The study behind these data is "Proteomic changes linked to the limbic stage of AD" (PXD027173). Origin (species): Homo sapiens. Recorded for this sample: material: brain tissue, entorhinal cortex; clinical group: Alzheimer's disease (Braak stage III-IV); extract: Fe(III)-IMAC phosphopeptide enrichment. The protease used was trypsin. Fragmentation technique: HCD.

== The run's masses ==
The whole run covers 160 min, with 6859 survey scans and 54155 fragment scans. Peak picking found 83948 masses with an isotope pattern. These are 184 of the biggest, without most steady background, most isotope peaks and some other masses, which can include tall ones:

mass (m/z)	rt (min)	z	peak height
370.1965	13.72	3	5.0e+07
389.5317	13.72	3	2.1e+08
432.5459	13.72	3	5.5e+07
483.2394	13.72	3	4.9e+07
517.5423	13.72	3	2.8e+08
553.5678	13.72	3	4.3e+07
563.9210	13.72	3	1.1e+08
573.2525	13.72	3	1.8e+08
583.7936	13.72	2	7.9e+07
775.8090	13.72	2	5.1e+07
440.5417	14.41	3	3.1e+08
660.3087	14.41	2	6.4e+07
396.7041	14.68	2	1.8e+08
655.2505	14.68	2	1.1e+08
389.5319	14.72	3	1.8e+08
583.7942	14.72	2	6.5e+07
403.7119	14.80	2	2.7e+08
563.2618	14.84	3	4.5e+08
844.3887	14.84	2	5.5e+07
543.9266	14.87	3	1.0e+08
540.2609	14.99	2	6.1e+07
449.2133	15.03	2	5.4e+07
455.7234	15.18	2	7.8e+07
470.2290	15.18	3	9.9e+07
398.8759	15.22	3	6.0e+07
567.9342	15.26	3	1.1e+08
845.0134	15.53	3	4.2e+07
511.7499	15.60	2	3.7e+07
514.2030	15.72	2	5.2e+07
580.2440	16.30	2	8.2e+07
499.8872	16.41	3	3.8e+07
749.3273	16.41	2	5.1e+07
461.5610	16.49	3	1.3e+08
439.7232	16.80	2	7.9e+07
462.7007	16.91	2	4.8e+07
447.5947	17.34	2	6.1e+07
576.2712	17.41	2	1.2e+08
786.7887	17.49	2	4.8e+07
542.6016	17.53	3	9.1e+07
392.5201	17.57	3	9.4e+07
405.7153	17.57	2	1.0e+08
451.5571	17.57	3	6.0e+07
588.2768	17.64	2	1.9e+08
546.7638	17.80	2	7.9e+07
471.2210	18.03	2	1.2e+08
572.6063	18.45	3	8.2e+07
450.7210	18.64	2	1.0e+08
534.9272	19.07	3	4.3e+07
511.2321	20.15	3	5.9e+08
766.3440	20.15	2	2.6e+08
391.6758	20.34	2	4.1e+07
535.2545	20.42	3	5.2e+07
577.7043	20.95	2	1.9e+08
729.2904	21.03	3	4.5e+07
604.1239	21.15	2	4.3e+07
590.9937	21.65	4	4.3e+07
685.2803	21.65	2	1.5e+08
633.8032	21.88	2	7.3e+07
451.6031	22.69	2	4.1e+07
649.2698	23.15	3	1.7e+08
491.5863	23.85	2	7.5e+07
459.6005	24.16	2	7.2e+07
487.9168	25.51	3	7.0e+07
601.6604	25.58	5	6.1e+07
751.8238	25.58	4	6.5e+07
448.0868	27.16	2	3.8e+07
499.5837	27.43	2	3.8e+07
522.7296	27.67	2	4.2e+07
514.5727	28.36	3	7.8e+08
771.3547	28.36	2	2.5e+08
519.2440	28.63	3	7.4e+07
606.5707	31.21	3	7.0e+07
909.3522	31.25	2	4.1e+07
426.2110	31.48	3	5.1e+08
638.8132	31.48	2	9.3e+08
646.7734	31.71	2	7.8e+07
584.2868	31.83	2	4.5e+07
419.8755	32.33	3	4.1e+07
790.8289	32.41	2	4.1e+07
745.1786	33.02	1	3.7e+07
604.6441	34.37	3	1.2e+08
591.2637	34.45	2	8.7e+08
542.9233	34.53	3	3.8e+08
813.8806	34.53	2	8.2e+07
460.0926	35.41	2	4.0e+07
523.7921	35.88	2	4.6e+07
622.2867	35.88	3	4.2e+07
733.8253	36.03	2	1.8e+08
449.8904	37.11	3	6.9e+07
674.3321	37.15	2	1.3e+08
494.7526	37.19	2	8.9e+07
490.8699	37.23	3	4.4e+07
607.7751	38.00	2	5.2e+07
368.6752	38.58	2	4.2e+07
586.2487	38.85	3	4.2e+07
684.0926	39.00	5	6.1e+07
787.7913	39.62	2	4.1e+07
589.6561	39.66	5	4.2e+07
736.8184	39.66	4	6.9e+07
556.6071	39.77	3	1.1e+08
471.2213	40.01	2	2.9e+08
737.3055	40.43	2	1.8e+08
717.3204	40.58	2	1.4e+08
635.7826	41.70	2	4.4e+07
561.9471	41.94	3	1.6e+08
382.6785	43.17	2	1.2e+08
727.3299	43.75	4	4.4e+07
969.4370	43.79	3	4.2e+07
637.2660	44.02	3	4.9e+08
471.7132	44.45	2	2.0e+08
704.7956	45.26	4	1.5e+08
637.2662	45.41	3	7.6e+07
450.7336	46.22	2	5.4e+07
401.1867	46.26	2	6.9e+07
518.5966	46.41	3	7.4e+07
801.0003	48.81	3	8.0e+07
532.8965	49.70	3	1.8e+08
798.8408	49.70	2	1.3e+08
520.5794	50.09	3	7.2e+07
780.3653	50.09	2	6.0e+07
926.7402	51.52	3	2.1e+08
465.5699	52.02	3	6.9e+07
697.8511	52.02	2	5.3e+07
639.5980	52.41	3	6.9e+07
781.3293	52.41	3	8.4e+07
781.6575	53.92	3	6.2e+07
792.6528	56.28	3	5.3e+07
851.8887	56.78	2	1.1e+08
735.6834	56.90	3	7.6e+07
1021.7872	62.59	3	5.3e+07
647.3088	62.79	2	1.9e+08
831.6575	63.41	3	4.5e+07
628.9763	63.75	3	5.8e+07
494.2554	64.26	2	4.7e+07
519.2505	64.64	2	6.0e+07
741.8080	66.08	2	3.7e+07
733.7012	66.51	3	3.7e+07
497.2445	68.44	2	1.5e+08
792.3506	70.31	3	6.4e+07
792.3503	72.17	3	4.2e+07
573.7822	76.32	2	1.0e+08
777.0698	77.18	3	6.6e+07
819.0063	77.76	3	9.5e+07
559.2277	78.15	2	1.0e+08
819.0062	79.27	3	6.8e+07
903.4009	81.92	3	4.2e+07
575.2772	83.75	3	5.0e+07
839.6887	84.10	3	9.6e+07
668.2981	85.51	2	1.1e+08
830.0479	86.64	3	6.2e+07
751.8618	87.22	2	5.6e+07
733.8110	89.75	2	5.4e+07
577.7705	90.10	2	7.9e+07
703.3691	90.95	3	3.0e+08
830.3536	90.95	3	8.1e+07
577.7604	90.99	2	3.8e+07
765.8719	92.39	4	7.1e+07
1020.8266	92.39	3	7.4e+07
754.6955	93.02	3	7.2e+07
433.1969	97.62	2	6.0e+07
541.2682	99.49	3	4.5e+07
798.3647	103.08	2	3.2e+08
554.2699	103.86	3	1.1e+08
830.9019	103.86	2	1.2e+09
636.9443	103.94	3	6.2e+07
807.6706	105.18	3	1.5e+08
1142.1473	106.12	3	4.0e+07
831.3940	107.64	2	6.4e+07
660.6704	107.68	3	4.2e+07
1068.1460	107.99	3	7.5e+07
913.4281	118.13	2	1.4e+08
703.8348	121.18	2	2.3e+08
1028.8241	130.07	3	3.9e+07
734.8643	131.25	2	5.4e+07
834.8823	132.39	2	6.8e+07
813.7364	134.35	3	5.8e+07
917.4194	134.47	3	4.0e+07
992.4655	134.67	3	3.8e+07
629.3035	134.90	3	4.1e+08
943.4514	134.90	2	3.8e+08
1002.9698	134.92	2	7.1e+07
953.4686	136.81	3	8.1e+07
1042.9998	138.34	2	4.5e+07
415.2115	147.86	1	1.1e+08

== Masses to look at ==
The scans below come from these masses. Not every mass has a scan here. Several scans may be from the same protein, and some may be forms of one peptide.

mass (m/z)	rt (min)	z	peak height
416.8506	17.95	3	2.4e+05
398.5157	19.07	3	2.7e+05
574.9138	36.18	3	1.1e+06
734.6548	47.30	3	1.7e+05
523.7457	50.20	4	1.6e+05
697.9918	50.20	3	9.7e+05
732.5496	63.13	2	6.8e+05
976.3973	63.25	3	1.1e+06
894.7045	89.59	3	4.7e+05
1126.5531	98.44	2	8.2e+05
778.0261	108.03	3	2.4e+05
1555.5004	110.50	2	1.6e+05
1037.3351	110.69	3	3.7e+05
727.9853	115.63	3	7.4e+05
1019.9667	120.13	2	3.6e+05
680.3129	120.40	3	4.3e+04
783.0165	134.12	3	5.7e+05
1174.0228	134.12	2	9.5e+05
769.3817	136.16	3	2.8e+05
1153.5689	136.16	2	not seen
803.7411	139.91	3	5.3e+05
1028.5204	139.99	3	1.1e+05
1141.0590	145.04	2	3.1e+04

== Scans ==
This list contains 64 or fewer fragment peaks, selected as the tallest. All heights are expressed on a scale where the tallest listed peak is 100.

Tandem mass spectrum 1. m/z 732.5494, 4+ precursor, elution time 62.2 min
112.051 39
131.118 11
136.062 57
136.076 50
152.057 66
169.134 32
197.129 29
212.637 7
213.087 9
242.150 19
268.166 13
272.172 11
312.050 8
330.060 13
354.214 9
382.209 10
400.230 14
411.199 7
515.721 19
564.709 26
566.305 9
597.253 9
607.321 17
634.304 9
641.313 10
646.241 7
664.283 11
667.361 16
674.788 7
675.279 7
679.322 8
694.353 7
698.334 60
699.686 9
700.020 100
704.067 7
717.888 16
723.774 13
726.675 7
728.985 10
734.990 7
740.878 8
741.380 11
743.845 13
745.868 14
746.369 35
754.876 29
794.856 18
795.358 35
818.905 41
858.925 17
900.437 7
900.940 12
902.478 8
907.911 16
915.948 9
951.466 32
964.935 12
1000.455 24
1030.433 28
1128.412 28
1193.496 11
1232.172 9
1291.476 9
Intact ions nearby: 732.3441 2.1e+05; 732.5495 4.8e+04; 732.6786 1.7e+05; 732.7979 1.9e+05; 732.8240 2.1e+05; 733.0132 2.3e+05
Annotation: 242.150 b2 | 272.172 y2 | 679.322 y12 2+ | 743.845 y13 2+ | 1030.433 b20-H3PO4 2+ | 1193.496 y22-H3PO4 2+
Interpretation: LQDSS[Phospho]DPDTGSEEEGSSRLSPPHS[Phospho]PR [0.10]; else LQDSS[Phospho]DPDTGSEEEGSSRLS[Phospho]PPHSPR [0.10]; else LQDSSDPDTGS[Phospho]EEEGSSRLSPPHS[Phospho]PR [0.05]; else LQDSSDPDTGS[Phospho]EEEGSSRLS[Phospho]PPHSPR [0.05]
Too few site-determining ions to place the modification firmly.
Protein: Rho guanine nucleotide exchange factor 2 (ARHGEF2, Q92974), if the peptide is right

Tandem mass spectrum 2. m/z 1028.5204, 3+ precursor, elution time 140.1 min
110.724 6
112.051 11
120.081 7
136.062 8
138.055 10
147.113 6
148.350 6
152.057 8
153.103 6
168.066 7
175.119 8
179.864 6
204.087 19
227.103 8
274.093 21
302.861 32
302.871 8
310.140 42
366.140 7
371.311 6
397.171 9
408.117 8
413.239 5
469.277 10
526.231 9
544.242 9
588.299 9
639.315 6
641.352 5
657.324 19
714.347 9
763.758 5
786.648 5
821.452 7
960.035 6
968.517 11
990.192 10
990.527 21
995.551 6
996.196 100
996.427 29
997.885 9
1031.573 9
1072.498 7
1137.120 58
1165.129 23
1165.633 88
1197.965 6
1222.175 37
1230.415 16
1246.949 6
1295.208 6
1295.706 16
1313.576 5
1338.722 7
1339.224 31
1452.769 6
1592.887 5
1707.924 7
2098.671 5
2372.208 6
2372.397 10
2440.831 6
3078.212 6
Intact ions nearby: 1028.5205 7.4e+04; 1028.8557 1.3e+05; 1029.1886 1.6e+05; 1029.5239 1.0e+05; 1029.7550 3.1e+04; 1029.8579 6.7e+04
Annotation: 120.081 imm F | 147.113 y1 | 310.140 b3-H3PO4 | 397.171 b4-H3PO4 | 408.117 b3 | 469.277 y5 | 544.242 b5-H3PO4 | 657.324 b6-H3PO4 | 714.347 b7-H3PO4 | 821.452 y9 | 960.035 y19 2+ | 995.551 y20 2+ | 1165.129 y24 2+ | 1295.208 y26 2+ | 1295.706 y26 2+ isotope | 1338.722 y27 2+
Interpretation: T[Phospho]PESFLGPNAALVDLDSLVSRPGPTPPGAK [0.90]
Protein: Epsin-1 (EPN1, Q9Y6I3)

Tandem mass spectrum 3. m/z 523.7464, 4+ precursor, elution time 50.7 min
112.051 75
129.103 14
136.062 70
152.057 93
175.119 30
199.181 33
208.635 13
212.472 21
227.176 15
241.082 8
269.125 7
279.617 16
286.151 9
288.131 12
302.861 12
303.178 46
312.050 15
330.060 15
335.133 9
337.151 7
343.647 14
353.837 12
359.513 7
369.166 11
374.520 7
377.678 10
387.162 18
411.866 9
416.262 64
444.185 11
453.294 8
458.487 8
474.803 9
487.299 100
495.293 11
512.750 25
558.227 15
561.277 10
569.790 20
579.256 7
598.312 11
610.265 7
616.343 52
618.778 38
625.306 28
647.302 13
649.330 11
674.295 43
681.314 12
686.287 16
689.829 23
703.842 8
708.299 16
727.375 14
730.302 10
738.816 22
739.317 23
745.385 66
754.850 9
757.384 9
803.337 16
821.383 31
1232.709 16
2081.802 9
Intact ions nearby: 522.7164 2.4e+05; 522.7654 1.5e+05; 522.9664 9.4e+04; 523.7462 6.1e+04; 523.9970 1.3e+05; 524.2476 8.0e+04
Annotation: 175.119 y1 | 208.635 y3 2+ | 279.617 b5 2+ | 286.151 y2-NH3 | 303.178 y2 | 335.133 b6-NH3 2+ | 343.647 b6 2+ | 387.162 b3 | 416.262 y3 | 444.185 b4 | 487.299 y4 | 512.750 b9-H3PO4 2+ | 558.227 b5 | 561.277 b10-H3PO4 2+ | 598.312 y10-H3PO4 2+ | 610.265 b10 2+ | 616.343 y5 | 625.306 b11-H3PO4 2+ | 647.302 y10 2+ | 674.295 b11 2+ | 686.287 b6 | 689.829 b12-H3PO4 2+ | 703.842 y11 2+ | 727.375 y6-H2O | 730.302 b12-NH3 2+ | 738.816 b12 2+ | 739.317 b12 2+ isotope | 745.385 y6 | 803.337 b13 2+
Interpretation: DRN[Deamidated]GNQLRS[Phospho]PQEEALQR [0.90]
Protein: Rho guanine nucleotide exchange factor 2 (ARHGEF2, Q92974)

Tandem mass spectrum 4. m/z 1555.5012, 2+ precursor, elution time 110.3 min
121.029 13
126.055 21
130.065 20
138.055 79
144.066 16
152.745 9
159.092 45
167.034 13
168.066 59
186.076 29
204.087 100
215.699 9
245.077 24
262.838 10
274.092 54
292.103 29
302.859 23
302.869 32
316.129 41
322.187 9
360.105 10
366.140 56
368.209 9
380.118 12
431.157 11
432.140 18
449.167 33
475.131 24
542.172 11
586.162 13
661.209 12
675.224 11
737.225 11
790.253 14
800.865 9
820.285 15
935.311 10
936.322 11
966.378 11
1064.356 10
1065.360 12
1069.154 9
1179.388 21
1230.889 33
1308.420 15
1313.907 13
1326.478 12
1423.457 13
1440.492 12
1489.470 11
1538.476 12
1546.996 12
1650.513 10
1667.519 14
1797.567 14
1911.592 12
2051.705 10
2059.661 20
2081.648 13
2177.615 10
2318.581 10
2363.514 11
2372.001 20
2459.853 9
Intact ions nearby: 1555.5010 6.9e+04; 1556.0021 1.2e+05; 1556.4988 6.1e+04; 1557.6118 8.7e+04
Annotation: 159.092 imm W | 245.077 y2-H2O | 322.187 b3 | 360.105 internal-DED | 431.157 y3-H2O | 449.167 y3 | 475.131 internal-DEDD | 675.224 y5-H2O | 790.253 y6-H2O | 820.285 b7 | 935.311 b8 | 936.322 b8 isotope | 966.378 b9-H3PO4 | 1064.356 b9 | 1065.360 b9 isotope | 1179.388 b10 | 1308.420 b11 | 1423.457 b12 | 1440.492 b13-H3PO4 | 1538.476 b13 | 1546.996 prec-NH3 2+ | 1667.519 b14 | 1911.592 b16
Interpretation: AIHSS[Phospho]DEDEDEDDEEDFEDDDEWED [0.45]; else AIHS[Phospho]SDEDEDEDDEEDFEDDDEWED [0.45]
Too few site-determining ions to place the modification firmly.
Protein: Actin nucleation-promoting factor WASL (WASL, O00401)

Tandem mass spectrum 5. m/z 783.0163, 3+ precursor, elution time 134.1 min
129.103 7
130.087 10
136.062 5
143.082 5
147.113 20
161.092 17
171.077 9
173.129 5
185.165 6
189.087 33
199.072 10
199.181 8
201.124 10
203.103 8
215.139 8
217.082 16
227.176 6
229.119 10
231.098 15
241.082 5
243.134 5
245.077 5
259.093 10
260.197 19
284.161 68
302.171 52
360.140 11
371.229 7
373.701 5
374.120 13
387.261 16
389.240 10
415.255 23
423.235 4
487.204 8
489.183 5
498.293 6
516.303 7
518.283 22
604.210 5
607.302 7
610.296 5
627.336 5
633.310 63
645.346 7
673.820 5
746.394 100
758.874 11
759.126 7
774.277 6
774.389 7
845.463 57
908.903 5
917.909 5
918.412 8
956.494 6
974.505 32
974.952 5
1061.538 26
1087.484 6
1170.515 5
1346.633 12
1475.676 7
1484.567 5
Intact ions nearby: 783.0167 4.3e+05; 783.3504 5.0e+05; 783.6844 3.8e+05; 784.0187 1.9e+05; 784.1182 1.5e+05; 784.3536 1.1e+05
Annotation: 129.103 y1-H2O | 130.087 y1-NH3 | 147.113 y1 | 161.092 a2 | 171.077 b2-H2O | 173.129 internal-SL-CO | 189.087 b2 | 199.072 internal-SE-H2O | 199.181 internal-LI-CO | 201.124 internal-SL | 203.103 internal-TE-CO | 215.139 internal-IT | 217.082 internal-SE | 227.176 internal-LI | 229.119 internal-EV | 231.098 internal-TE | 241.082 internal-EE-H2O | 243.134 internal-EL | 245.077 internal-ED | 259.093 internal-EE | 260.197 y2 | 284.161 b3-H2O | 302.171 b3 | 360.140 internal-TEE | 371.229 y3-H2O | 373.701 y6 2+ | 374.120 internal-EED | 387.261 a4 | 389.240 y3 | 415.255 b4 | 423.235 y7 2+ | 487.204 internal-LDEE | 489.183 internal-TEEE | 498.293 b5-H2O | 516.303 b5 | 518.283 y4 | 627.336 b6-H2O | 633.310 y5 | 645.346 b6 | 673.820 y12-H3PO4 2+ | 746.394 y6 | 774.389 b7 | 845.463 y7 | 917.909 y16-H3PO4 2+ | 918.412 y16-H3PO4 2+ isotope | 956.494 y8-H2O | 974.505 y8 | 1061.538 y9 | 1087.484 b10-H3PO4 | 1346.633 y12-H3PO4 | 1475.676 y13-H3PO4 | 1484.567 b13-H2O
Interpretation: TSLITEEEDS[Phospho]TSEVLDEELK [0.85]; else TSLITEEEDST[Phospho]SEVLDEELK [0.10]
Too few site-determining ions to place the modification firmly.
Protein: Soluble lamin-associated protein of 75 kDa (FAM169A, Q9Y6X4)

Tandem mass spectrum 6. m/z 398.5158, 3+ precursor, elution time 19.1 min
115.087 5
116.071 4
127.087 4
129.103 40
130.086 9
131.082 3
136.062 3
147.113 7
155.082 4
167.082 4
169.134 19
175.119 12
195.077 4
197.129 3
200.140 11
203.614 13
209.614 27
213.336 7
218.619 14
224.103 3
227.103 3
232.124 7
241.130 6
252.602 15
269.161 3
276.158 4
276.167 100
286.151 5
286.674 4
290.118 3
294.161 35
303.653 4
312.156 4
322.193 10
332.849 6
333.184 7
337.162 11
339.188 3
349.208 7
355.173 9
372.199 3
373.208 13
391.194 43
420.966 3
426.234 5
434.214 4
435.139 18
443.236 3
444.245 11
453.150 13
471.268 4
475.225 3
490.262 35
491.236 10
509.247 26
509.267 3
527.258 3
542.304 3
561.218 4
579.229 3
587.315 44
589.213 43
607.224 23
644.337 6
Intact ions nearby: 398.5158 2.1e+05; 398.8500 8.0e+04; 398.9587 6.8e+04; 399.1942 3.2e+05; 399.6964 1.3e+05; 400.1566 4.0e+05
Annotation: 127.087 internal-PG-CO | 155.082 internal-PG | 169.134 internal-PV-CO | 175.119 y1 | 197.129 internal-PV | 276.167 y2 | 286.151 b2 | 294.161 y5 2+ | 303.653 b6-H3PO4 2+ | 312.156 internal-PVD | 355.173 b3-H3PO4 | 391.194 y3 | 435.139 b3-H2O | 453.150 b3 | 490.262 y4 | 509.247 b5-H3PO4 | 579.229 a5 | 587.315 y5 | 589.213 b5-H2O | 607.224 b5 | 644.337 y6
Interpretation: ERS[Phospho]PGPVDTR [0.99]
Protein: Isoform 2 of Voltage-dependent calcium channel beta subunit-associated regulatory protein (CBARP, Q8N350-4)

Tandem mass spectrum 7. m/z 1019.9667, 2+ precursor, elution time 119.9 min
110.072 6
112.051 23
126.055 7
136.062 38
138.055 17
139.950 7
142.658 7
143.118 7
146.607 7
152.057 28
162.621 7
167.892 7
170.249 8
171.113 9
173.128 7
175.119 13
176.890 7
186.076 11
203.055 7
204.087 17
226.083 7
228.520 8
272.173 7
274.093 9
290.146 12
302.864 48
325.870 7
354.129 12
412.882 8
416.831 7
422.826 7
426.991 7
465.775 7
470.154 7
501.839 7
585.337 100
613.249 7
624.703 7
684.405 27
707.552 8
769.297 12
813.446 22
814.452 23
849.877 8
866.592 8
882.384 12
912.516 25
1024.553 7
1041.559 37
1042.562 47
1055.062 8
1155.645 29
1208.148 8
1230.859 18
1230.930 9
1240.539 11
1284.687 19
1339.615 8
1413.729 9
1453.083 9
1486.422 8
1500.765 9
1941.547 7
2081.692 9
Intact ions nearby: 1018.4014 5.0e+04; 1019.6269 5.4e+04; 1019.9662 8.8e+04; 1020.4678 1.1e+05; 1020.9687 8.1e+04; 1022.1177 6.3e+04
Annotation: 143.118 a2 | 171.113 b2 | 175.119 y1 | 290.146 y2 | 585.337 y5 | 684.405 y6 | 813.446 y7 | 814.452 y7 isotope | 912.516 y8 | 1041.559 y9 | 1042.562 y9 isotope
Interpretation: AVDSS[Phospho]SEEIEVEVPVVDR [0.35]; else AVDSSS[Phospho]EEIEVEVPVVDR [0.30]; else AVDS[Phospho]SSEEIEVEVPVVDR [0.25]
Too few site-determining ions to place the modification firmly.
Protein: Soluble lamin-associated protein of 75 kDa (FAM169A, Q9Y6X4)

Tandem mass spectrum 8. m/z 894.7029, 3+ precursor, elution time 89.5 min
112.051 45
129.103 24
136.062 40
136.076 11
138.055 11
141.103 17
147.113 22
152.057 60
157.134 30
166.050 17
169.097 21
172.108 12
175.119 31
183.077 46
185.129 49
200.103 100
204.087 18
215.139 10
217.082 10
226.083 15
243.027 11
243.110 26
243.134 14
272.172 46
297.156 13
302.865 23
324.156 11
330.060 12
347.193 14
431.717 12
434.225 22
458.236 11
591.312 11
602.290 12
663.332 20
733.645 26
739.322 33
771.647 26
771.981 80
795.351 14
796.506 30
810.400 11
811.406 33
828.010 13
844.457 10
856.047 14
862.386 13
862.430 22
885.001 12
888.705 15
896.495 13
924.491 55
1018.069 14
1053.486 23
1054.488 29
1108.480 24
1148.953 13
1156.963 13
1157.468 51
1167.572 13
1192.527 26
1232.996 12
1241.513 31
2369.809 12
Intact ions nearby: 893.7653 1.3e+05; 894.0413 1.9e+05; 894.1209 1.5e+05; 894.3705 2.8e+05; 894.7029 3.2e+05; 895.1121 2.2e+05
Annotation: 129.103 y1-H2O | 147.113 y1 | 226.083 b2-NH3 | 243.110 b2 | 347.193 y3 | 434.225 y4 | 663.332 y6 | 810.400 y7 | 811.406 y7 isotope | 1053.486 y9 | 1054.488 y9 isotope
Interpretation: NQS[Phospho]EEQSEASSEQLDQFTQSAEK picked at isotope +2 [0.30]; else NQSEEQSEAS[Phospho]SEQLDQFTQSAEK picked at isotope +2 [0.20]; else NQSEEQS[Phospho]EASSEQLDQFTQSAEK picked at isotope +2 [0.20]; else NQSEEQSEASS[Phospho]EQLDQFTQSAEK picked at isotope +2 [0.20]
Too few site-determining ions to place the modification firmly.
Protein: Soluble lamin-associated protein of 75 kDa (FAM169A, Q9Y6X4)

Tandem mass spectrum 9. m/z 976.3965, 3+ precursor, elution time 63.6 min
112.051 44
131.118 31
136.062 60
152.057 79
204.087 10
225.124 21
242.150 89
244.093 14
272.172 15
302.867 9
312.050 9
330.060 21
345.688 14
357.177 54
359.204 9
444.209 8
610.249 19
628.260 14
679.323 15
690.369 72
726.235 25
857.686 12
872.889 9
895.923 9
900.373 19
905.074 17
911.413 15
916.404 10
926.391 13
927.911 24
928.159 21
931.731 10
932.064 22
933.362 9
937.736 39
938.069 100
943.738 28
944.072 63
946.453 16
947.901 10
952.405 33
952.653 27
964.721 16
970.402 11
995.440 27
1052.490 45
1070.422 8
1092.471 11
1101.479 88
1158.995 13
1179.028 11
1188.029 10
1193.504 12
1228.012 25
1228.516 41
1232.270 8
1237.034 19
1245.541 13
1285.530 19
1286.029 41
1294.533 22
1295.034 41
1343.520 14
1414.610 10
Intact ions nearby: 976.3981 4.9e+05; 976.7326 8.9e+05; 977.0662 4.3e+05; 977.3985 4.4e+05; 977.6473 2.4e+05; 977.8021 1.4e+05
Annotation: 225.124 b2-NH3 | 242.150 b2 | 244.093 internal-QD | 272.172 y2 | 345.688 y6 2+ | 357.177 b3 | 359.204 y3 | 444.209 b4 | 628.260 b6-H3PO4 | 679.323 y12 2+ | 690.369 y6 | 726.235 b6 | 872.889 y15 2+ | 895.923 y17-H3PO4 2+ | 916.404 y16 2+ | 943.738 prec-H3PO4 3+ | 944.072 prec-H3PO4 3+ isotope | 946.453 y18-H3PO4 2+ | 970.402 prec-H2O 3+ | 995.440 y18 2+ | 1052.490 y20-H3PO4 2+ | 1070.422 b20-H3PO4 2+ | 1092.471 y20-H2O 2+ | 1101.479 y20 2+ | 1158.995 y21 2+ | 1193.504 y22-H3PO4 2+ | 1294.533 y24-H3PO4 2+ | 1295.034 y24-H3PO4 2+ isotope | 1343.520 y24 2+
Interpretation: LQDSS[Phospho]DPDTGSEEEGSSRLS[Phospho]PPHSPR [0.65]; else LQDSS[Phospho]DPDTGSEEEGSS[Phospho]RLSPPHSPR [0.15]; else LQDSS[Phospho]DPDTGSEEEGS[Phospho]SRLSPPHSPR [0.15]
Too few site-determining ions to place the modification firmly.
Protein: Rho guanine nucleotide exchange factor 2 (ARHGEF2, Q92974)

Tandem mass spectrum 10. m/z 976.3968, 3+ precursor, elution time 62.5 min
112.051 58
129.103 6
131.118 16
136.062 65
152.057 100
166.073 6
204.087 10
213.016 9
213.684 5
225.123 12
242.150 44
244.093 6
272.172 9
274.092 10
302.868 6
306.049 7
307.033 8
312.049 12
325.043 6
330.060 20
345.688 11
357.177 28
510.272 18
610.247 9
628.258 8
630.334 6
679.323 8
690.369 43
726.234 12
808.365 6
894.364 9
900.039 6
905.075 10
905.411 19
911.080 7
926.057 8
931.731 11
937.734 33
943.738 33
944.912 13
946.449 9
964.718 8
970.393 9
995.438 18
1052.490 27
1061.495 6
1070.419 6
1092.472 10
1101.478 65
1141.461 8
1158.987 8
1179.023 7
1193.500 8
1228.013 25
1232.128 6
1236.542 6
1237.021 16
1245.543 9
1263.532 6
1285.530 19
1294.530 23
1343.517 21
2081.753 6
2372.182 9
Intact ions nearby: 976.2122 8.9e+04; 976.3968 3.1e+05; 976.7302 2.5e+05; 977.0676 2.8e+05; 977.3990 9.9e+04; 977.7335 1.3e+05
Annotation: 225.123 b2-NH3 | 242.150 b2 | 244.093 internal-QD | 272.172 y2 | 345.688 y6 2+ | 357.177 b3 | 628.258 b6-H3PO4 | 630.334 y12-H3PO4 2+ | 679.323 y12 2+ | 690.369 y6 | 726.234 b6 | 808.365 y14 2+ | 943.738 prec-H3PO4 3+ | 944.912 y17 2+ | 946.449 y18-H3PO4 2+ | 970.393 prec-H2O 3+ | 995.438 y18 2+ | 1052.490 y20-H3PO4 2+ | 1070.419 b20-H3PO4 2+ | 1092.472 y20-H2O 2+ | 1101.478 y20 2+ | 1158.987 y21 2+ | 1193.500 y22-H3PO4 2+ | 1237.021 y23-H3PO4 2+ | 1294.530 y24-H3PO4 2+ | 1343.517 y24 2+
Interpretation: LQDSS[Phospho]DPDTGSEEEGSSRLS[Phospho]PPHSPR [0.60]; else LQDSS[Phospho]DPDTGSEEEGS[Phospho]SRLSPPHSPR [0.15]; else LQDSS[Phospho]DPDTGSEEEGSS[Phospho]RLSPPHSPR [0.10]
Too few site-determining ions to place the modification firmly.
Protein: Rho guanine nucleotide exchange factor 2 (ARHGEF2, Q92974)

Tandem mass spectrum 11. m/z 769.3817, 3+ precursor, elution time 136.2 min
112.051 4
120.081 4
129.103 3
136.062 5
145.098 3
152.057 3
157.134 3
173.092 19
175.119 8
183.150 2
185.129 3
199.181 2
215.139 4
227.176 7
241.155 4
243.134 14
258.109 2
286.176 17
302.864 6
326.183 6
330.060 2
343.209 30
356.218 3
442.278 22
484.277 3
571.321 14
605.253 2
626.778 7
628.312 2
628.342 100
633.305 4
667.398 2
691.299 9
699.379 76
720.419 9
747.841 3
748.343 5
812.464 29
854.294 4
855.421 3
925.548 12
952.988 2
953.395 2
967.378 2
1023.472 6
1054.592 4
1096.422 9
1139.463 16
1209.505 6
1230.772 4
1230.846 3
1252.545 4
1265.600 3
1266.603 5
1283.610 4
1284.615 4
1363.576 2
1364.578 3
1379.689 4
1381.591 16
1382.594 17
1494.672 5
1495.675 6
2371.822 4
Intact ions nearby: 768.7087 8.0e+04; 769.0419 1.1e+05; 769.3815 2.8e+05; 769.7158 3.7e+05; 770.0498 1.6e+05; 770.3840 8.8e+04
Annotation: 145.098 a2 | 157.134 internal-AL-CO | 173.092 b2 | 175.119 y1 | 185.129 internal-AL | 199.181 internal-LL-CO | 215.139 internal-EL-CO | 227.176 internal-LL | 243.134 internal-EL | 258.109 internal-AGE | 286.176 b3 | 326.183 y3-NH3 | 343.209 y3 | 356.218 internal-LEL | 442.278 y4 | 484.277 b5 | 571.321 y5 | 699.379 y7 | 812.464 y8 | 855.421 b10-H3PO4 | 925.548 y9 | 953.395 b10 | 1054.592 y10 | 1139.463 b12 | 1252.545 b13 | 1283.610 b14-H3PO4 | 1284.615 b14-H3PO4 isotope | 1363.576 b14-H2O | 1364.578 b14-H2O isotope | 1381.591 b14 | 1382.594 b14 isotope | 1494.672 b15 | 1495.675 b15 isotope
Interpretation: TALPTSGS[Phospho]SAGELELLAGEVPAR [0.35]; else TALPTS[Phospho]GSSAGELELLAGEVPAR [0.30]; else TALPTSGSS[Phospho]AGELELLAGEVPAR [0.30]
Too few site-determining ions to place the modification firmly.
Protein: Epsin-1 (EPN1, Q9Y6I3)

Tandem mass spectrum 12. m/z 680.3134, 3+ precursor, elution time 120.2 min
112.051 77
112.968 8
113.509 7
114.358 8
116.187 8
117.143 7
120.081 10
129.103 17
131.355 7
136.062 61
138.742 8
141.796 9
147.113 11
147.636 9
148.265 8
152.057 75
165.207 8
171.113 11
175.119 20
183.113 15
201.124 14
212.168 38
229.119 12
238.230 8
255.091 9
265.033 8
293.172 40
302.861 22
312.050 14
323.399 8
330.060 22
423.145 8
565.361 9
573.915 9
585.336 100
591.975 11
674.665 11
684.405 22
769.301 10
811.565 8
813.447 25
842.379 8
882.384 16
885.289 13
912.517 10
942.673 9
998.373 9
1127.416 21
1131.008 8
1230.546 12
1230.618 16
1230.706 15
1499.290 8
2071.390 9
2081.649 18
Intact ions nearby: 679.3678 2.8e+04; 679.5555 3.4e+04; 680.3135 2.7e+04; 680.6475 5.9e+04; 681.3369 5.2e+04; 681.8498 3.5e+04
Annotation: 171.113 b2 | 175.119 y1 | 293.172 y5 2+ | 585.336 y5 | 684.405 y6 | 813.447 y7 | 885.289 b8 | 912.517 y8 | 998.373 b9 | 1127.416 b10
Interpretation: AVDS[Phospho]SSEEIEVEVPVVDR [0.35]; else AVDSS[Phospho]SEEIEVEVPVVDR [0.30]; else AVDSSS[Phospho]EEIEVEVPVVDR [0.25]
Too few site-determining ions to place the modification firmly.
Protein: Soluble lamin-associated protein of 75 kDa (FAM169A, Q9Y6X4)

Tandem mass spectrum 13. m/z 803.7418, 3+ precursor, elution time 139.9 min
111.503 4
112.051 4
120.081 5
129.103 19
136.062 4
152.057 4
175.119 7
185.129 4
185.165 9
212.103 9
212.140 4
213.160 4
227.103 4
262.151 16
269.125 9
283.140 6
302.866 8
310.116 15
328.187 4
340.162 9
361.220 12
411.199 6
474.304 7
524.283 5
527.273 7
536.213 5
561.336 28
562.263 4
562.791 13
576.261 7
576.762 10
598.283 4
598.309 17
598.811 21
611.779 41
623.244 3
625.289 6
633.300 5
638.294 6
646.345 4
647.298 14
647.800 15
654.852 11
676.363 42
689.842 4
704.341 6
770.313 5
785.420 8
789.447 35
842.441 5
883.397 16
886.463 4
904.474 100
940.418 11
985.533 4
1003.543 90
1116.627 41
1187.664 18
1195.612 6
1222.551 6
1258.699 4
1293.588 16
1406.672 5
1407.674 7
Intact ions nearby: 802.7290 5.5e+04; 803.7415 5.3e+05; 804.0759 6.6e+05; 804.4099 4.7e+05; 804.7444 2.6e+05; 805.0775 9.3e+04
Annotation: 120.081 imm F | 175.119 y1 | 185.129 internal-AL | 185.165 internal-LV-CO | 212.103 internal-PN | 212.140 b2-H3PO4 | 213.160 internal-LV | 227.103 internal-PE | 262.151 y2 | 269.125 internal-GPN | 283.140 internal-PNA | 310.116 b2 | 328.187 internal-LVD | 340.162 internal-GPNA | 361.220 y3 | 474.304 y4 | 527.273 b10-H3PO4 2+ | 536.213 b4 | 561.336 y5 | 562.791 b11-H3PO4 2+ | 576.261 b10 2+ | 576.762 b10 2+ isotope | 598.309 b12-H3PO4 2+ | 598.811 b12-H3PO4 2+ isotope | 611.779 b11 2+ | 623.244 b5 | 638.294 b12-H2O 2+ | 647.298 b12 2+ | 647.800 b12 2+ isotope | 654.852 b13-H3PO4 2+ | 676.363 y6 | 770.313 b6 | 785.420 b7-H3PO4 | 789.447 y7 | 842.441 b8-H3PO4 | 883.397 b7 | 886.463 y8-H2O | 904.474 y8 | 940.418 b8 | 985.533 y9-H2O | 1003.543 y9 | 1116.627 y10 | 1187.664 y11 | 1195.612 b12-H3PO4 | 1222.551 b11 | 1258.699 y12 | 1293.588 b12 | 1406.672 b13 | 1407.674 b13 isotope
Interpretation: KT[Phospho]PESFLGPNAALVDLDSLVSR [0.98]
Protein: Epsin-1 (EPN1, Q9Y6I3)

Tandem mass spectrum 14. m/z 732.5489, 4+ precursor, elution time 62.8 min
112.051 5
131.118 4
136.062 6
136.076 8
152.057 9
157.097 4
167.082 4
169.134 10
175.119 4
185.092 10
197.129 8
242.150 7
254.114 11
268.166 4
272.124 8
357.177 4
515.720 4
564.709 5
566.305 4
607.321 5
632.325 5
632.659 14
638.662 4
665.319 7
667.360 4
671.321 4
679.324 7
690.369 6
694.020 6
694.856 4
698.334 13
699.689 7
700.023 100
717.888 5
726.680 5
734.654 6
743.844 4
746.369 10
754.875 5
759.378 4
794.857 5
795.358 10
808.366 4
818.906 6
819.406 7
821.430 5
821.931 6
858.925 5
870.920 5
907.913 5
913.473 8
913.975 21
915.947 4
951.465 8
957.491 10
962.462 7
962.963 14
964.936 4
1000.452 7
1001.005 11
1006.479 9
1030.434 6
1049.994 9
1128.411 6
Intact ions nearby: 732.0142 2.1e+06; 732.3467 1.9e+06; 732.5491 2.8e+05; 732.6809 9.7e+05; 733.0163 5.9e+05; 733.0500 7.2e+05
Annotation: 175.119 y1 | 242.150 b2 | 357.177 b3 | 679.324 y12 2+ | 690.369 y6 | 694.856 y13-H3PO4 2+ | 734.654 y20 3+ | 743.844 y13 2+ | 808.366 y14 2+
Interpretation: LQDS[Phospho]SDPDTGSEEEGSSRLS[Phospho]PPHSPR [0.15]; else LQDSS[Phospho]DPDTGSEEEGSSRLS[Phospho]PPHSPR [0.15]; else LQDS[Phospho]SDPDTGSEEEGSS[Phospho]RLSPPHSPR [0.10]; else LQDSS[Phospho]DPDTGSEEEGSS[Phospho]RLSPPHSPR [0.10]
Too few site-determining ions to place the modification firmly.
Protein: Rho guanine nucleotide exchange factor 2 (ARHGEF2, Q92974), if the peptide is right

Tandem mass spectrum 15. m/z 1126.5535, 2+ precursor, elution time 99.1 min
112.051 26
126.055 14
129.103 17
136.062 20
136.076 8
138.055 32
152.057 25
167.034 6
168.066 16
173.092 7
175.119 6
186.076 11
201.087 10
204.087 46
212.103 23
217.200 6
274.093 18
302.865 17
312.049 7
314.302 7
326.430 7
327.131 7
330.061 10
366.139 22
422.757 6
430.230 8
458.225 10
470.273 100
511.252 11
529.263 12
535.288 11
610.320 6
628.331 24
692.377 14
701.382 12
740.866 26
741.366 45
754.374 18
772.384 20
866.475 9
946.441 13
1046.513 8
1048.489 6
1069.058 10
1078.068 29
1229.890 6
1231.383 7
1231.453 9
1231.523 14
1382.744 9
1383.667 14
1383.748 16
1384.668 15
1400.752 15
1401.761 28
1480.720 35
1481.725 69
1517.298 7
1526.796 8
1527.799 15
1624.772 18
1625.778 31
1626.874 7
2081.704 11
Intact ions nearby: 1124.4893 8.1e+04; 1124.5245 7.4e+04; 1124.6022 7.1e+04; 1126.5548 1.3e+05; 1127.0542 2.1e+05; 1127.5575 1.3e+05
Annotation: 175.119 y1 | 430.230 a5 | 458.225 b5 | 470.273 y4 | 511.252 b6-H2O | 529.263 b6 | 610.320 b7-H2O | 628.331 b7 | 740.866 y14 2+ | 741.366 y14 2+ isotope | 754.374 b9-H2O | 772.384 b9 | 866.475 y8 | 1382.744 y14-H3PO4 | 1383.667 y13 | 1384.668 y13 isotope | 1480.720 y14 | 1526.796 y16-H3PO4 | 1624.772 y16 | 1625.778 y16 isotope
Interpretation: GSLAEAVGSPPPAAT[Phospho]PTPTPPTR [0.35]; else GSLAEAVGSPPPAATPTPT[Phospho]PPTR [0.30]; else GSLAEAVGSPPPAATPT[Phospho]PTPPTR [0.25]
Too few site-determining ions to place the modification firmly.
Protein: Epsin-1 (EPN1, Q9Y6I3)

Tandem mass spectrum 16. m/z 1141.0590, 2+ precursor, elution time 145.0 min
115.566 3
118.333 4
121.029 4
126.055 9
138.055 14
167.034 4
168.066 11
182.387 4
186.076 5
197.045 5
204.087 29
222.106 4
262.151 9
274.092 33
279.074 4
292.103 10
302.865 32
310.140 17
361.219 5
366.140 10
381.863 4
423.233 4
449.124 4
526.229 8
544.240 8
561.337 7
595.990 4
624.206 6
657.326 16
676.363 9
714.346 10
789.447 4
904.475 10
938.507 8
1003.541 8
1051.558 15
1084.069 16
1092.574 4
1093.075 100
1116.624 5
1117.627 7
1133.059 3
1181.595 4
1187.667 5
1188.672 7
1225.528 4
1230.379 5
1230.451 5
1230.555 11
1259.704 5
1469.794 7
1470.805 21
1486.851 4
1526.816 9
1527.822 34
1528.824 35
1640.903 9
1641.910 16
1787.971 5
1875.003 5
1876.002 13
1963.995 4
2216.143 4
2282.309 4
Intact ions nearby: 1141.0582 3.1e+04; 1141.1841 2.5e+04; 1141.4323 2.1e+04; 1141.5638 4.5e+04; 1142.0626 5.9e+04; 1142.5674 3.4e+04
Relative to scan 13, this peptide measures about 128.10 Da lighter. Recurring here: that scan's y3, y5, y6, y7, y8, y9, y10 and y11.
Annotation: 262.151 y2 | 279.074 b2 | 310.140 b3-H3PO4 | 361.219 y3 | 544.240 b5-H3PO4 | 561.337 y5 | 624.206 b5-H2O | 657.326 b6-H3PO4 | 676.363 y6 | 714.346 b7-H3PO4 | 789.447 y7 | 904.475 y8 | 1003.541 y9 | 1116.624 y10 | 1187.667 y11 | 1469.794 y14 | 1526.816 y15
Interpretation: T[Phospho]PESFLGPNAALVDLDSLVSR [0.98]
Protein: Epsin-1 (EPN1, Q9Y6I3)

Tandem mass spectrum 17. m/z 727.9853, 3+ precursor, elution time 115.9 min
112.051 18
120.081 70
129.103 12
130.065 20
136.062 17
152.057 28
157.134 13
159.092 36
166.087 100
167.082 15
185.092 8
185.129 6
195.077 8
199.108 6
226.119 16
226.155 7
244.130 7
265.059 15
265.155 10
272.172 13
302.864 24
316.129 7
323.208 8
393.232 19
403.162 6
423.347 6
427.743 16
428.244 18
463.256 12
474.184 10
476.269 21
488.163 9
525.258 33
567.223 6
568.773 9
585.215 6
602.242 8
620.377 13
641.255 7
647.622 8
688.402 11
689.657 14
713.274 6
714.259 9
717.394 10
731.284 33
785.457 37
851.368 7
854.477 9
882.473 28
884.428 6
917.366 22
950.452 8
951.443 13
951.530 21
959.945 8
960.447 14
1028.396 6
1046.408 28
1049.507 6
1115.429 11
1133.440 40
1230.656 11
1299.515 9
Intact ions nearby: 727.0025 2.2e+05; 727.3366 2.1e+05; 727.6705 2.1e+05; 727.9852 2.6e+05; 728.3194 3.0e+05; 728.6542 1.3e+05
Annotation: nothing assigned
Interpretation: not identified

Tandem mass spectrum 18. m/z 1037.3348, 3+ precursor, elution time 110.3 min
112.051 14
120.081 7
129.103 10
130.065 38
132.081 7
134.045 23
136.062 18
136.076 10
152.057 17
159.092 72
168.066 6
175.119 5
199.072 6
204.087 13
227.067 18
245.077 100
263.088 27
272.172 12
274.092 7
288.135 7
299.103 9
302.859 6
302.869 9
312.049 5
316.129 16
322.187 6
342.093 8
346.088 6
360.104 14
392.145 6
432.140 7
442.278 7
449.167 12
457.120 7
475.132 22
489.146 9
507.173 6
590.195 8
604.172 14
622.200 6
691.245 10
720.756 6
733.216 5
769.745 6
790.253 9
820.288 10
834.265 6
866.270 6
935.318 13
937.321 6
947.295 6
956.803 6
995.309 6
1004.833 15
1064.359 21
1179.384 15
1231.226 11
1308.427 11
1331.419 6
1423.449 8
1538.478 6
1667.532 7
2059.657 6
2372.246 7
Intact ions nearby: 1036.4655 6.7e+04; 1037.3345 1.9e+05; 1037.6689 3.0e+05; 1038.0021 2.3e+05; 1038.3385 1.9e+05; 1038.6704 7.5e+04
Annotation: 120.081 imm F | 134.045 y1 | 159.092 imm W | 245.077 y2-H2O | 263.088 y2 | 288.135 internal-EW-CO | 316.129 internal-EW | 322.187 b3 | 342.093 internal-DED-H2O | 346.088 internal-DDD | 360.104 internal-DED | 392.145 internal-EDF | 449.167 y3 | 475.132 internal-DEDD | 489.146 internal-DEDE | 507.173 internal-DFED | 590.195 b10 2+ | 691.245 b6 | 720.756 b13-H3PO4 2+ | 769.745 b13 2+ | 790.253 y6-H2O | 820.288 b7 | 834.265 b14 2+ | 935.318 b8 | 947.295 b16-H2O 2+ | 1064.359 b9 | 1179.384 b10 | 1308.427 b11 | 1331.419 b22 2+ | 1423.449 b12 | 1538.478 b13 | 1667.532 b14
Interpretation: AIHS[Phospho]SDEDEDEDDEEDFEDDDEWED [0.60]; else AIHSS[Phospho]DEDEDEDDEEDFEDDDEWED [0.40]
Too few site-determining ions to place the modification firmly.
Protein: Actin nucleation-promoting factor WASL (WASL, O00401)

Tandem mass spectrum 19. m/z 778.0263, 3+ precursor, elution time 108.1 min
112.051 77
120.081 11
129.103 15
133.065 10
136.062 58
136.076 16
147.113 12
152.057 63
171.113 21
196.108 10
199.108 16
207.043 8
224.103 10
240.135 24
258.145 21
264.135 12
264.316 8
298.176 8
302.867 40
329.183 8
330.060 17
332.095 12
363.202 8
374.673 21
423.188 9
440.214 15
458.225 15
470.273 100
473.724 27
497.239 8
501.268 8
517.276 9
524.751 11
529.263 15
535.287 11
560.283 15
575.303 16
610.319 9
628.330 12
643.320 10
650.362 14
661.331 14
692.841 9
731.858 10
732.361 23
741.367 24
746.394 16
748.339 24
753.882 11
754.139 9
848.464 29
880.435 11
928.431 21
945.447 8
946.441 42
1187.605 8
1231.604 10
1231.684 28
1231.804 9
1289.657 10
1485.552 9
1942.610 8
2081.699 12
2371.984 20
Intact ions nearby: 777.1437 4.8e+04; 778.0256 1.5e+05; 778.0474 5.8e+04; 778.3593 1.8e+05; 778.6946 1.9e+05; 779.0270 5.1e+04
Annotation: 240.135 b3-H2O | 258.145 b3 | 329.183 b4 | 363.202 internal-PPPA | 374.673 y6 2+ | 440.214 b5-H2O | 458.225 b5 | 470.273 y4 | 473.724 y8 2+ | 501.268 a6 | 529.263 b6 | 610.319 b7-H2O | 628.330 b7 | 650.362 y6-H3PO4 | 731.858 y14-H3PO4 2+ | 748.339 y6 | 848.464 y8-H3PO4 | 928.431 y8-H2O | 946.441 y8 | 1187.605 b14-H2O
Interpretation: GSLAEAVGSPPPAAT[Phospho]PTPT[Phospho]PPTR [0.75]; else GSLAEAVGS[Phospho]PPPAATPTPT[Phospho]PPTR [0.15]
Too few site-determining ions to place the modification firmly.
Protein: Epsin-1 (EPN1, Q9Y6I3)

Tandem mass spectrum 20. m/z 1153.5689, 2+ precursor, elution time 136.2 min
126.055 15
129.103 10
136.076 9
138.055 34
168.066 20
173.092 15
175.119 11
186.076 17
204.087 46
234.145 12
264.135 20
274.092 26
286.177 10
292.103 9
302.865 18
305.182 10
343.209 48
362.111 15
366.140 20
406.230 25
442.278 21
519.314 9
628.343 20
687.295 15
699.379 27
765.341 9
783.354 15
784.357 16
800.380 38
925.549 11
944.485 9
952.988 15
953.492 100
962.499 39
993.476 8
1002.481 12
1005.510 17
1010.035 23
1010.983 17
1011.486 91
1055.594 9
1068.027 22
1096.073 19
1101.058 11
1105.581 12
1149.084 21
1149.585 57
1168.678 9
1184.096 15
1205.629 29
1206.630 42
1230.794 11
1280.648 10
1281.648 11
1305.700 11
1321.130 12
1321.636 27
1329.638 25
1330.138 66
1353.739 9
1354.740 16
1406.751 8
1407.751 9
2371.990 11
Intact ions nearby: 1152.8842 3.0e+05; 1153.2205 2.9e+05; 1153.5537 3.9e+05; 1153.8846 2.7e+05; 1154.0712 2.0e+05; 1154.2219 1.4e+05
Annotation: 173.092 b2 | 175.119 y1 | 286.177 b3 | 343.209 y3 | 442.278 y4 | 699.379 y7 | 925.549 y9 | 1002.481 y20-NH3 2+ | 1010.983 y20 2+ | 1353.739 y13 | 1407.751 y14-NH3
Interpretation: TALPTSGSS[Phospho]AGELELLAGEVPAR [0.45]; else TALPTSGS[Phospho]SAGELELLAGEVPAR [0.25]; else TALPTS[Phospho]GSSAGELELLAGEVPAR [0.15]; else TALPT[Phospho]SGSSAGELELLAGEVPAR [0.05]
Too few site-determining ions to place the modification firmly.
Protein: Epsin-1 (EPN1, Q9Y6I3)

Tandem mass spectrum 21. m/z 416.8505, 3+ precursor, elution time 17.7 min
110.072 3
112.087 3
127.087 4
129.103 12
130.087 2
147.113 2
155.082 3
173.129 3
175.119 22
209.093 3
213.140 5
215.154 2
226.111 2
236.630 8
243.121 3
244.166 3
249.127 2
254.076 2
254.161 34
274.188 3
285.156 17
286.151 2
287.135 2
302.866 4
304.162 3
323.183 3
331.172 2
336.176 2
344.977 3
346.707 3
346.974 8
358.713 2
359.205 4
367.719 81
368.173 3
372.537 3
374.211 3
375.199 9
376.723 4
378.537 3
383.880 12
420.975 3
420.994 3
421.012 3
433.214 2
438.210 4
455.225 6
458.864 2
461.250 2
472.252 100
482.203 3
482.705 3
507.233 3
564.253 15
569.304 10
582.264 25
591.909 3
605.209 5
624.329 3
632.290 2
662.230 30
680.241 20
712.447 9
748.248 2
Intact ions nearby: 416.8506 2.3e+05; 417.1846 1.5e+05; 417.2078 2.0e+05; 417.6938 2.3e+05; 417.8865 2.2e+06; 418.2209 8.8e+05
Annotation: 112.087 imm R-NH3 | 127.087 internal-GP-CO | 155.082 internal-GP | 175.119 y1 | 236.630 y4 2+ | 254.161 b2 | 285.156 y5 2+ | 286.151 y2-H2O | 287.135 y2-NH3 | 304.162 y2 | 323.183 b3-H3PO4 | 375.199 y3 | 438.210 b4-H3PO4 | 455.225 y4-NH3 | 472.252 y4 | 569.304 y5 | 582.264 b6-H3PO4 | 605.209 b5-H2O | 662.230 b6-H2O | 680.241 b6
Interpretation: RPS[Phospho]DSGPPAER [0.98]
Protein: Rhotekin (RTKN, Q9BST9)

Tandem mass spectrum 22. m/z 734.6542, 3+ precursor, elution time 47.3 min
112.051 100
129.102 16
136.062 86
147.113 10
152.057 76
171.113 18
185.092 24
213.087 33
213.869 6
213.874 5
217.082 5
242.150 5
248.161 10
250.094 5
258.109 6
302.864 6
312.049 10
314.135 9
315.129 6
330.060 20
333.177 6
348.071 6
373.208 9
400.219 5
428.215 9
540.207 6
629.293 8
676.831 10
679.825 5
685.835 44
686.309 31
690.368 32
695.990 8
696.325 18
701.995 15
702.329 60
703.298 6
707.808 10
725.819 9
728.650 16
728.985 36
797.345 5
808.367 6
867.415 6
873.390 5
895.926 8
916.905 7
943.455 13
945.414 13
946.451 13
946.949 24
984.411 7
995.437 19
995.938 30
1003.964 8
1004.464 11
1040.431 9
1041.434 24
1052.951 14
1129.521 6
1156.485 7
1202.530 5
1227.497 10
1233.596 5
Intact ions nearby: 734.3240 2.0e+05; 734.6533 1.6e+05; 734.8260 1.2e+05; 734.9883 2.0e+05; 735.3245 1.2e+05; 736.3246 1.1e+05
Annotation: 185.092 a2 | 213.087 b2 | 314.135 b3 | 690.368 y6 | 701.995 prec-H3PO4 3+ | 707.808 b14-H3PO4 2+ | 728.650 prec-H2O 3+ | 728.985 prec-NH3 3+ | 808.367 y14 2+ | 867.415 y16-H3PO4 2+ | 873.390 b17-H3PO4 2+ | 895.926 y17-H3PO4 2+ | 916.905 b18-H3PO4 2+ | 946.451 y18-H3PO4 2+ | 946.949 y18-H3PO4 2+ isotope | 995.437 y18 2+ | 995.938 y18 2+ isotope | 1003.964 y19-H3PO4 2+ | 1004.464 y19-H3PO4 2+ isotope | 1052.951 y19 2+
Interpretation: PDTGSEEEGSSRLS[Phospho]PPHSPR [0.70]; else PDTGSEEEGSS[Phospho]RLSPPHSPR [0.10]; else PDTGSEEEGS[Phospho]SRLSPPHSPR [0.05]
Too few site-determining ions to place the modification firmly.
Protein: Rho guanine nucleotide exchange factor 2 (ARHGEF2, Q92974)

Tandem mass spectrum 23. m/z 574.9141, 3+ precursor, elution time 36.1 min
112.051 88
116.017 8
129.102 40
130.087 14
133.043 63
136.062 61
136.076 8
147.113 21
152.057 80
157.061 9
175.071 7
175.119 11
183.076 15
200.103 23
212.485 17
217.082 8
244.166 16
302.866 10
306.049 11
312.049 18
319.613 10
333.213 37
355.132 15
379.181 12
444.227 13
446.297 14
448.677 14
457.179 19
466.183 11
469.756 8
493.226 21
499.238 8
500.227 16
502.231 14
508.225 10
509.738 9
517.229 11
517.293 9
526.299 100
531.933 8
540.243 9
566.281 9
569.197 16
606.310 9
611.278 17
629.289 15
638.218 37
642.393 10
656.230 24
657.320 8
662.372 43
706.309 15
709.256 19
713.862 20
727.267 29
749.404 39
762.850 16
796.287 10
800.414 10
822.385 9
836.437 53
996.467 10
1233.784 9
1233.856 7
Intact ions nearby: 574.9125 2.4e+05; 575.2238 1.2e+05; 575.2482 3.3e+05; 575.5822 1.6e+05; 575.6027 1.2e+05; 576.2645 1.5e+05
Annotation: 129.102 y1-H2O | 130.087 y1-NH3 | 133.043 imm C(cam) | 147.113 y1 | 319.613 b6-H2O 2+ | 333.213 y3 | 446.297 y4 | 569.197 b5 | 629.289 b7-H3PO4 | 638.218 b6-H2O | 656.230 b6 | 662.372 y6 | 709.256 b7-H2O | 727.267 b7 | 749.404 y7 | 836.437 y8 | 996.467 y9
Interpretation: KSS[Phospho]DASAC[Carbamidomethyl]SSSEISVK [0.55]; else KS[Phospho]SDASAC[Carbamidomethyl]SSSEISVK [0.45]
Too few site-determining ions to place the modification firmly.
Protein: Isoform 5 of cAMP-dependent protein kinase catalytic subunit beta (PRKACB, P22694-5)

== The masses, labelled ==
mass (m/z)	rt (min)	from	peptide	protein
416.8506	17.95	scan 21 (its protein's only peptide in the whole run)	RPS[Phospho]DSGPPAER	RTKN (rests on one peptide)
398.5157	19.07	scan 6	ERS[Phospho]PGPVDTR	CBARP
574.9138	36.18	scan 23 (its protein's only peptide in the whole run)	KSS[Phospho]DASAC[Carbamidomethyl]SSSEISVK (site uncertain)	PRKACB (rests on one peptide)
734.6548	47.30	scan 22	PDTGSEEEGSSRLS[Phospho]PPHSPR (site uncertain)	ARHGEF2
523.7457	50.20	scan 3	DRN[Deamidated]GNQLRS[Phospho]PQEEALQR	ARHGEF2
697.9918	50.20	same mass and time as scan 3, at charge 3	DRN[Deamidated]GNQLRS[Phospho]PQEEALQR	ARHGEF2
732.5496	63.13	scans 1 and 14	LQDS[Phospho]SDPDTGSEEEGSSRLS[Phospho]PPHSPR (only a guess)	ARHGEF2, if the peptide is right
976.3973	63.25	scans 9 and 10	LQDSS[Phospho]DPDTGSEEEGSSRLS[Phospho]PPHSPR (site uncertain)	ARHGEF2
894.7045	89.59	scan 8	NQS[Phospho]EEQSEASSEQLDQFTQSAEK picked at isotope +2 (site uncertain)	FAM169A
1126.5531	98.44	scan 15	GSLAEAVGSPPPAAT[Phospho]PTPTPPTR (site uncertain)	EPN1
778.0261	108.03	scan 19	GSLAEAVGSPPPAAT[Phospho]PTPT[Phospho]PPTR (site uncertain)	EPN1
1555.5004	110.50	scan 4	AIHSS[Phospho]DEDEDEDDEEDFEDDDEWED (site uncertain)	WASL
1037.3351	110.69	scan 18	AIHS[Phospho]SDEDEDEDDEEDFEDDDEWED (site uncertain)	WASL
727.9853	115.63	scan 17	unknown	-
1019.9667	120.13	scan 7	AVDSS[Phospho]SEEIEVEVPVVDR (site uncertain)	FAM169A
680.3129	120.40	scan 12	AVDS[Phospho]SSEEIEVEVPVVDR (site uncertain)	FAM169A
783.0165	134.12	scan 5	TSLITEEEDS[Phospho]TSEVLDEELK (site uncertain)	FAM169A
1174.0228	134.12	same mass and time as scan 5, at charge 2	TSLITEEEDS[Phospho]TSEVLDEELK (site uncertain)	FAM169A
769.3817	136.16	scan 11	TALPTSGS[Phospho]SAGELELLAGEVPAR (site uncertain)	EPN1
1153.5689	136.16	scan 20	TALPTSGSS[Phospho]AGELELLAGEVPAR (site uncertain)	EPN1
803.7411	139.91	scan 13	KT[Phospho]PESFLGPNAALVDLDSLVSR	EPN1
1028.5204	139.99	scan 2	T[Phospho]PESFLGPNAALVDLDSLVSRPGPTPPGAK	EPN1
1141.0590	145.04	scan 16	T[Phospho]PESFLGPNAALVDLDSLVSR	EPN1

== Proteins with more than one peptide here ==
- Scans 2, 11, 13, 15, 16, 19 and 20: 5 peptides of Epsin-1 (EPN1, Q9Y6I3). These scans cover residues 412-434 and 446-499 of its 576 residues.
- Scans 3, 9, 10 and 22: 3 peptides of Rho guanine nucleotide exchange factor 2 (ARHGEF2, Q92974). These scans cover residues 725-741 and 937-962 of its 986 residues. Scans 1 and 14 may belong here too.
- Scans 5, 7, 8 and 12: 3 peptides of Soluble lamin-associated protein of 75 kDa (FAM169A, Q9Y6X4). These scans cover residues 438-457 and 609-649 of its 670 residues.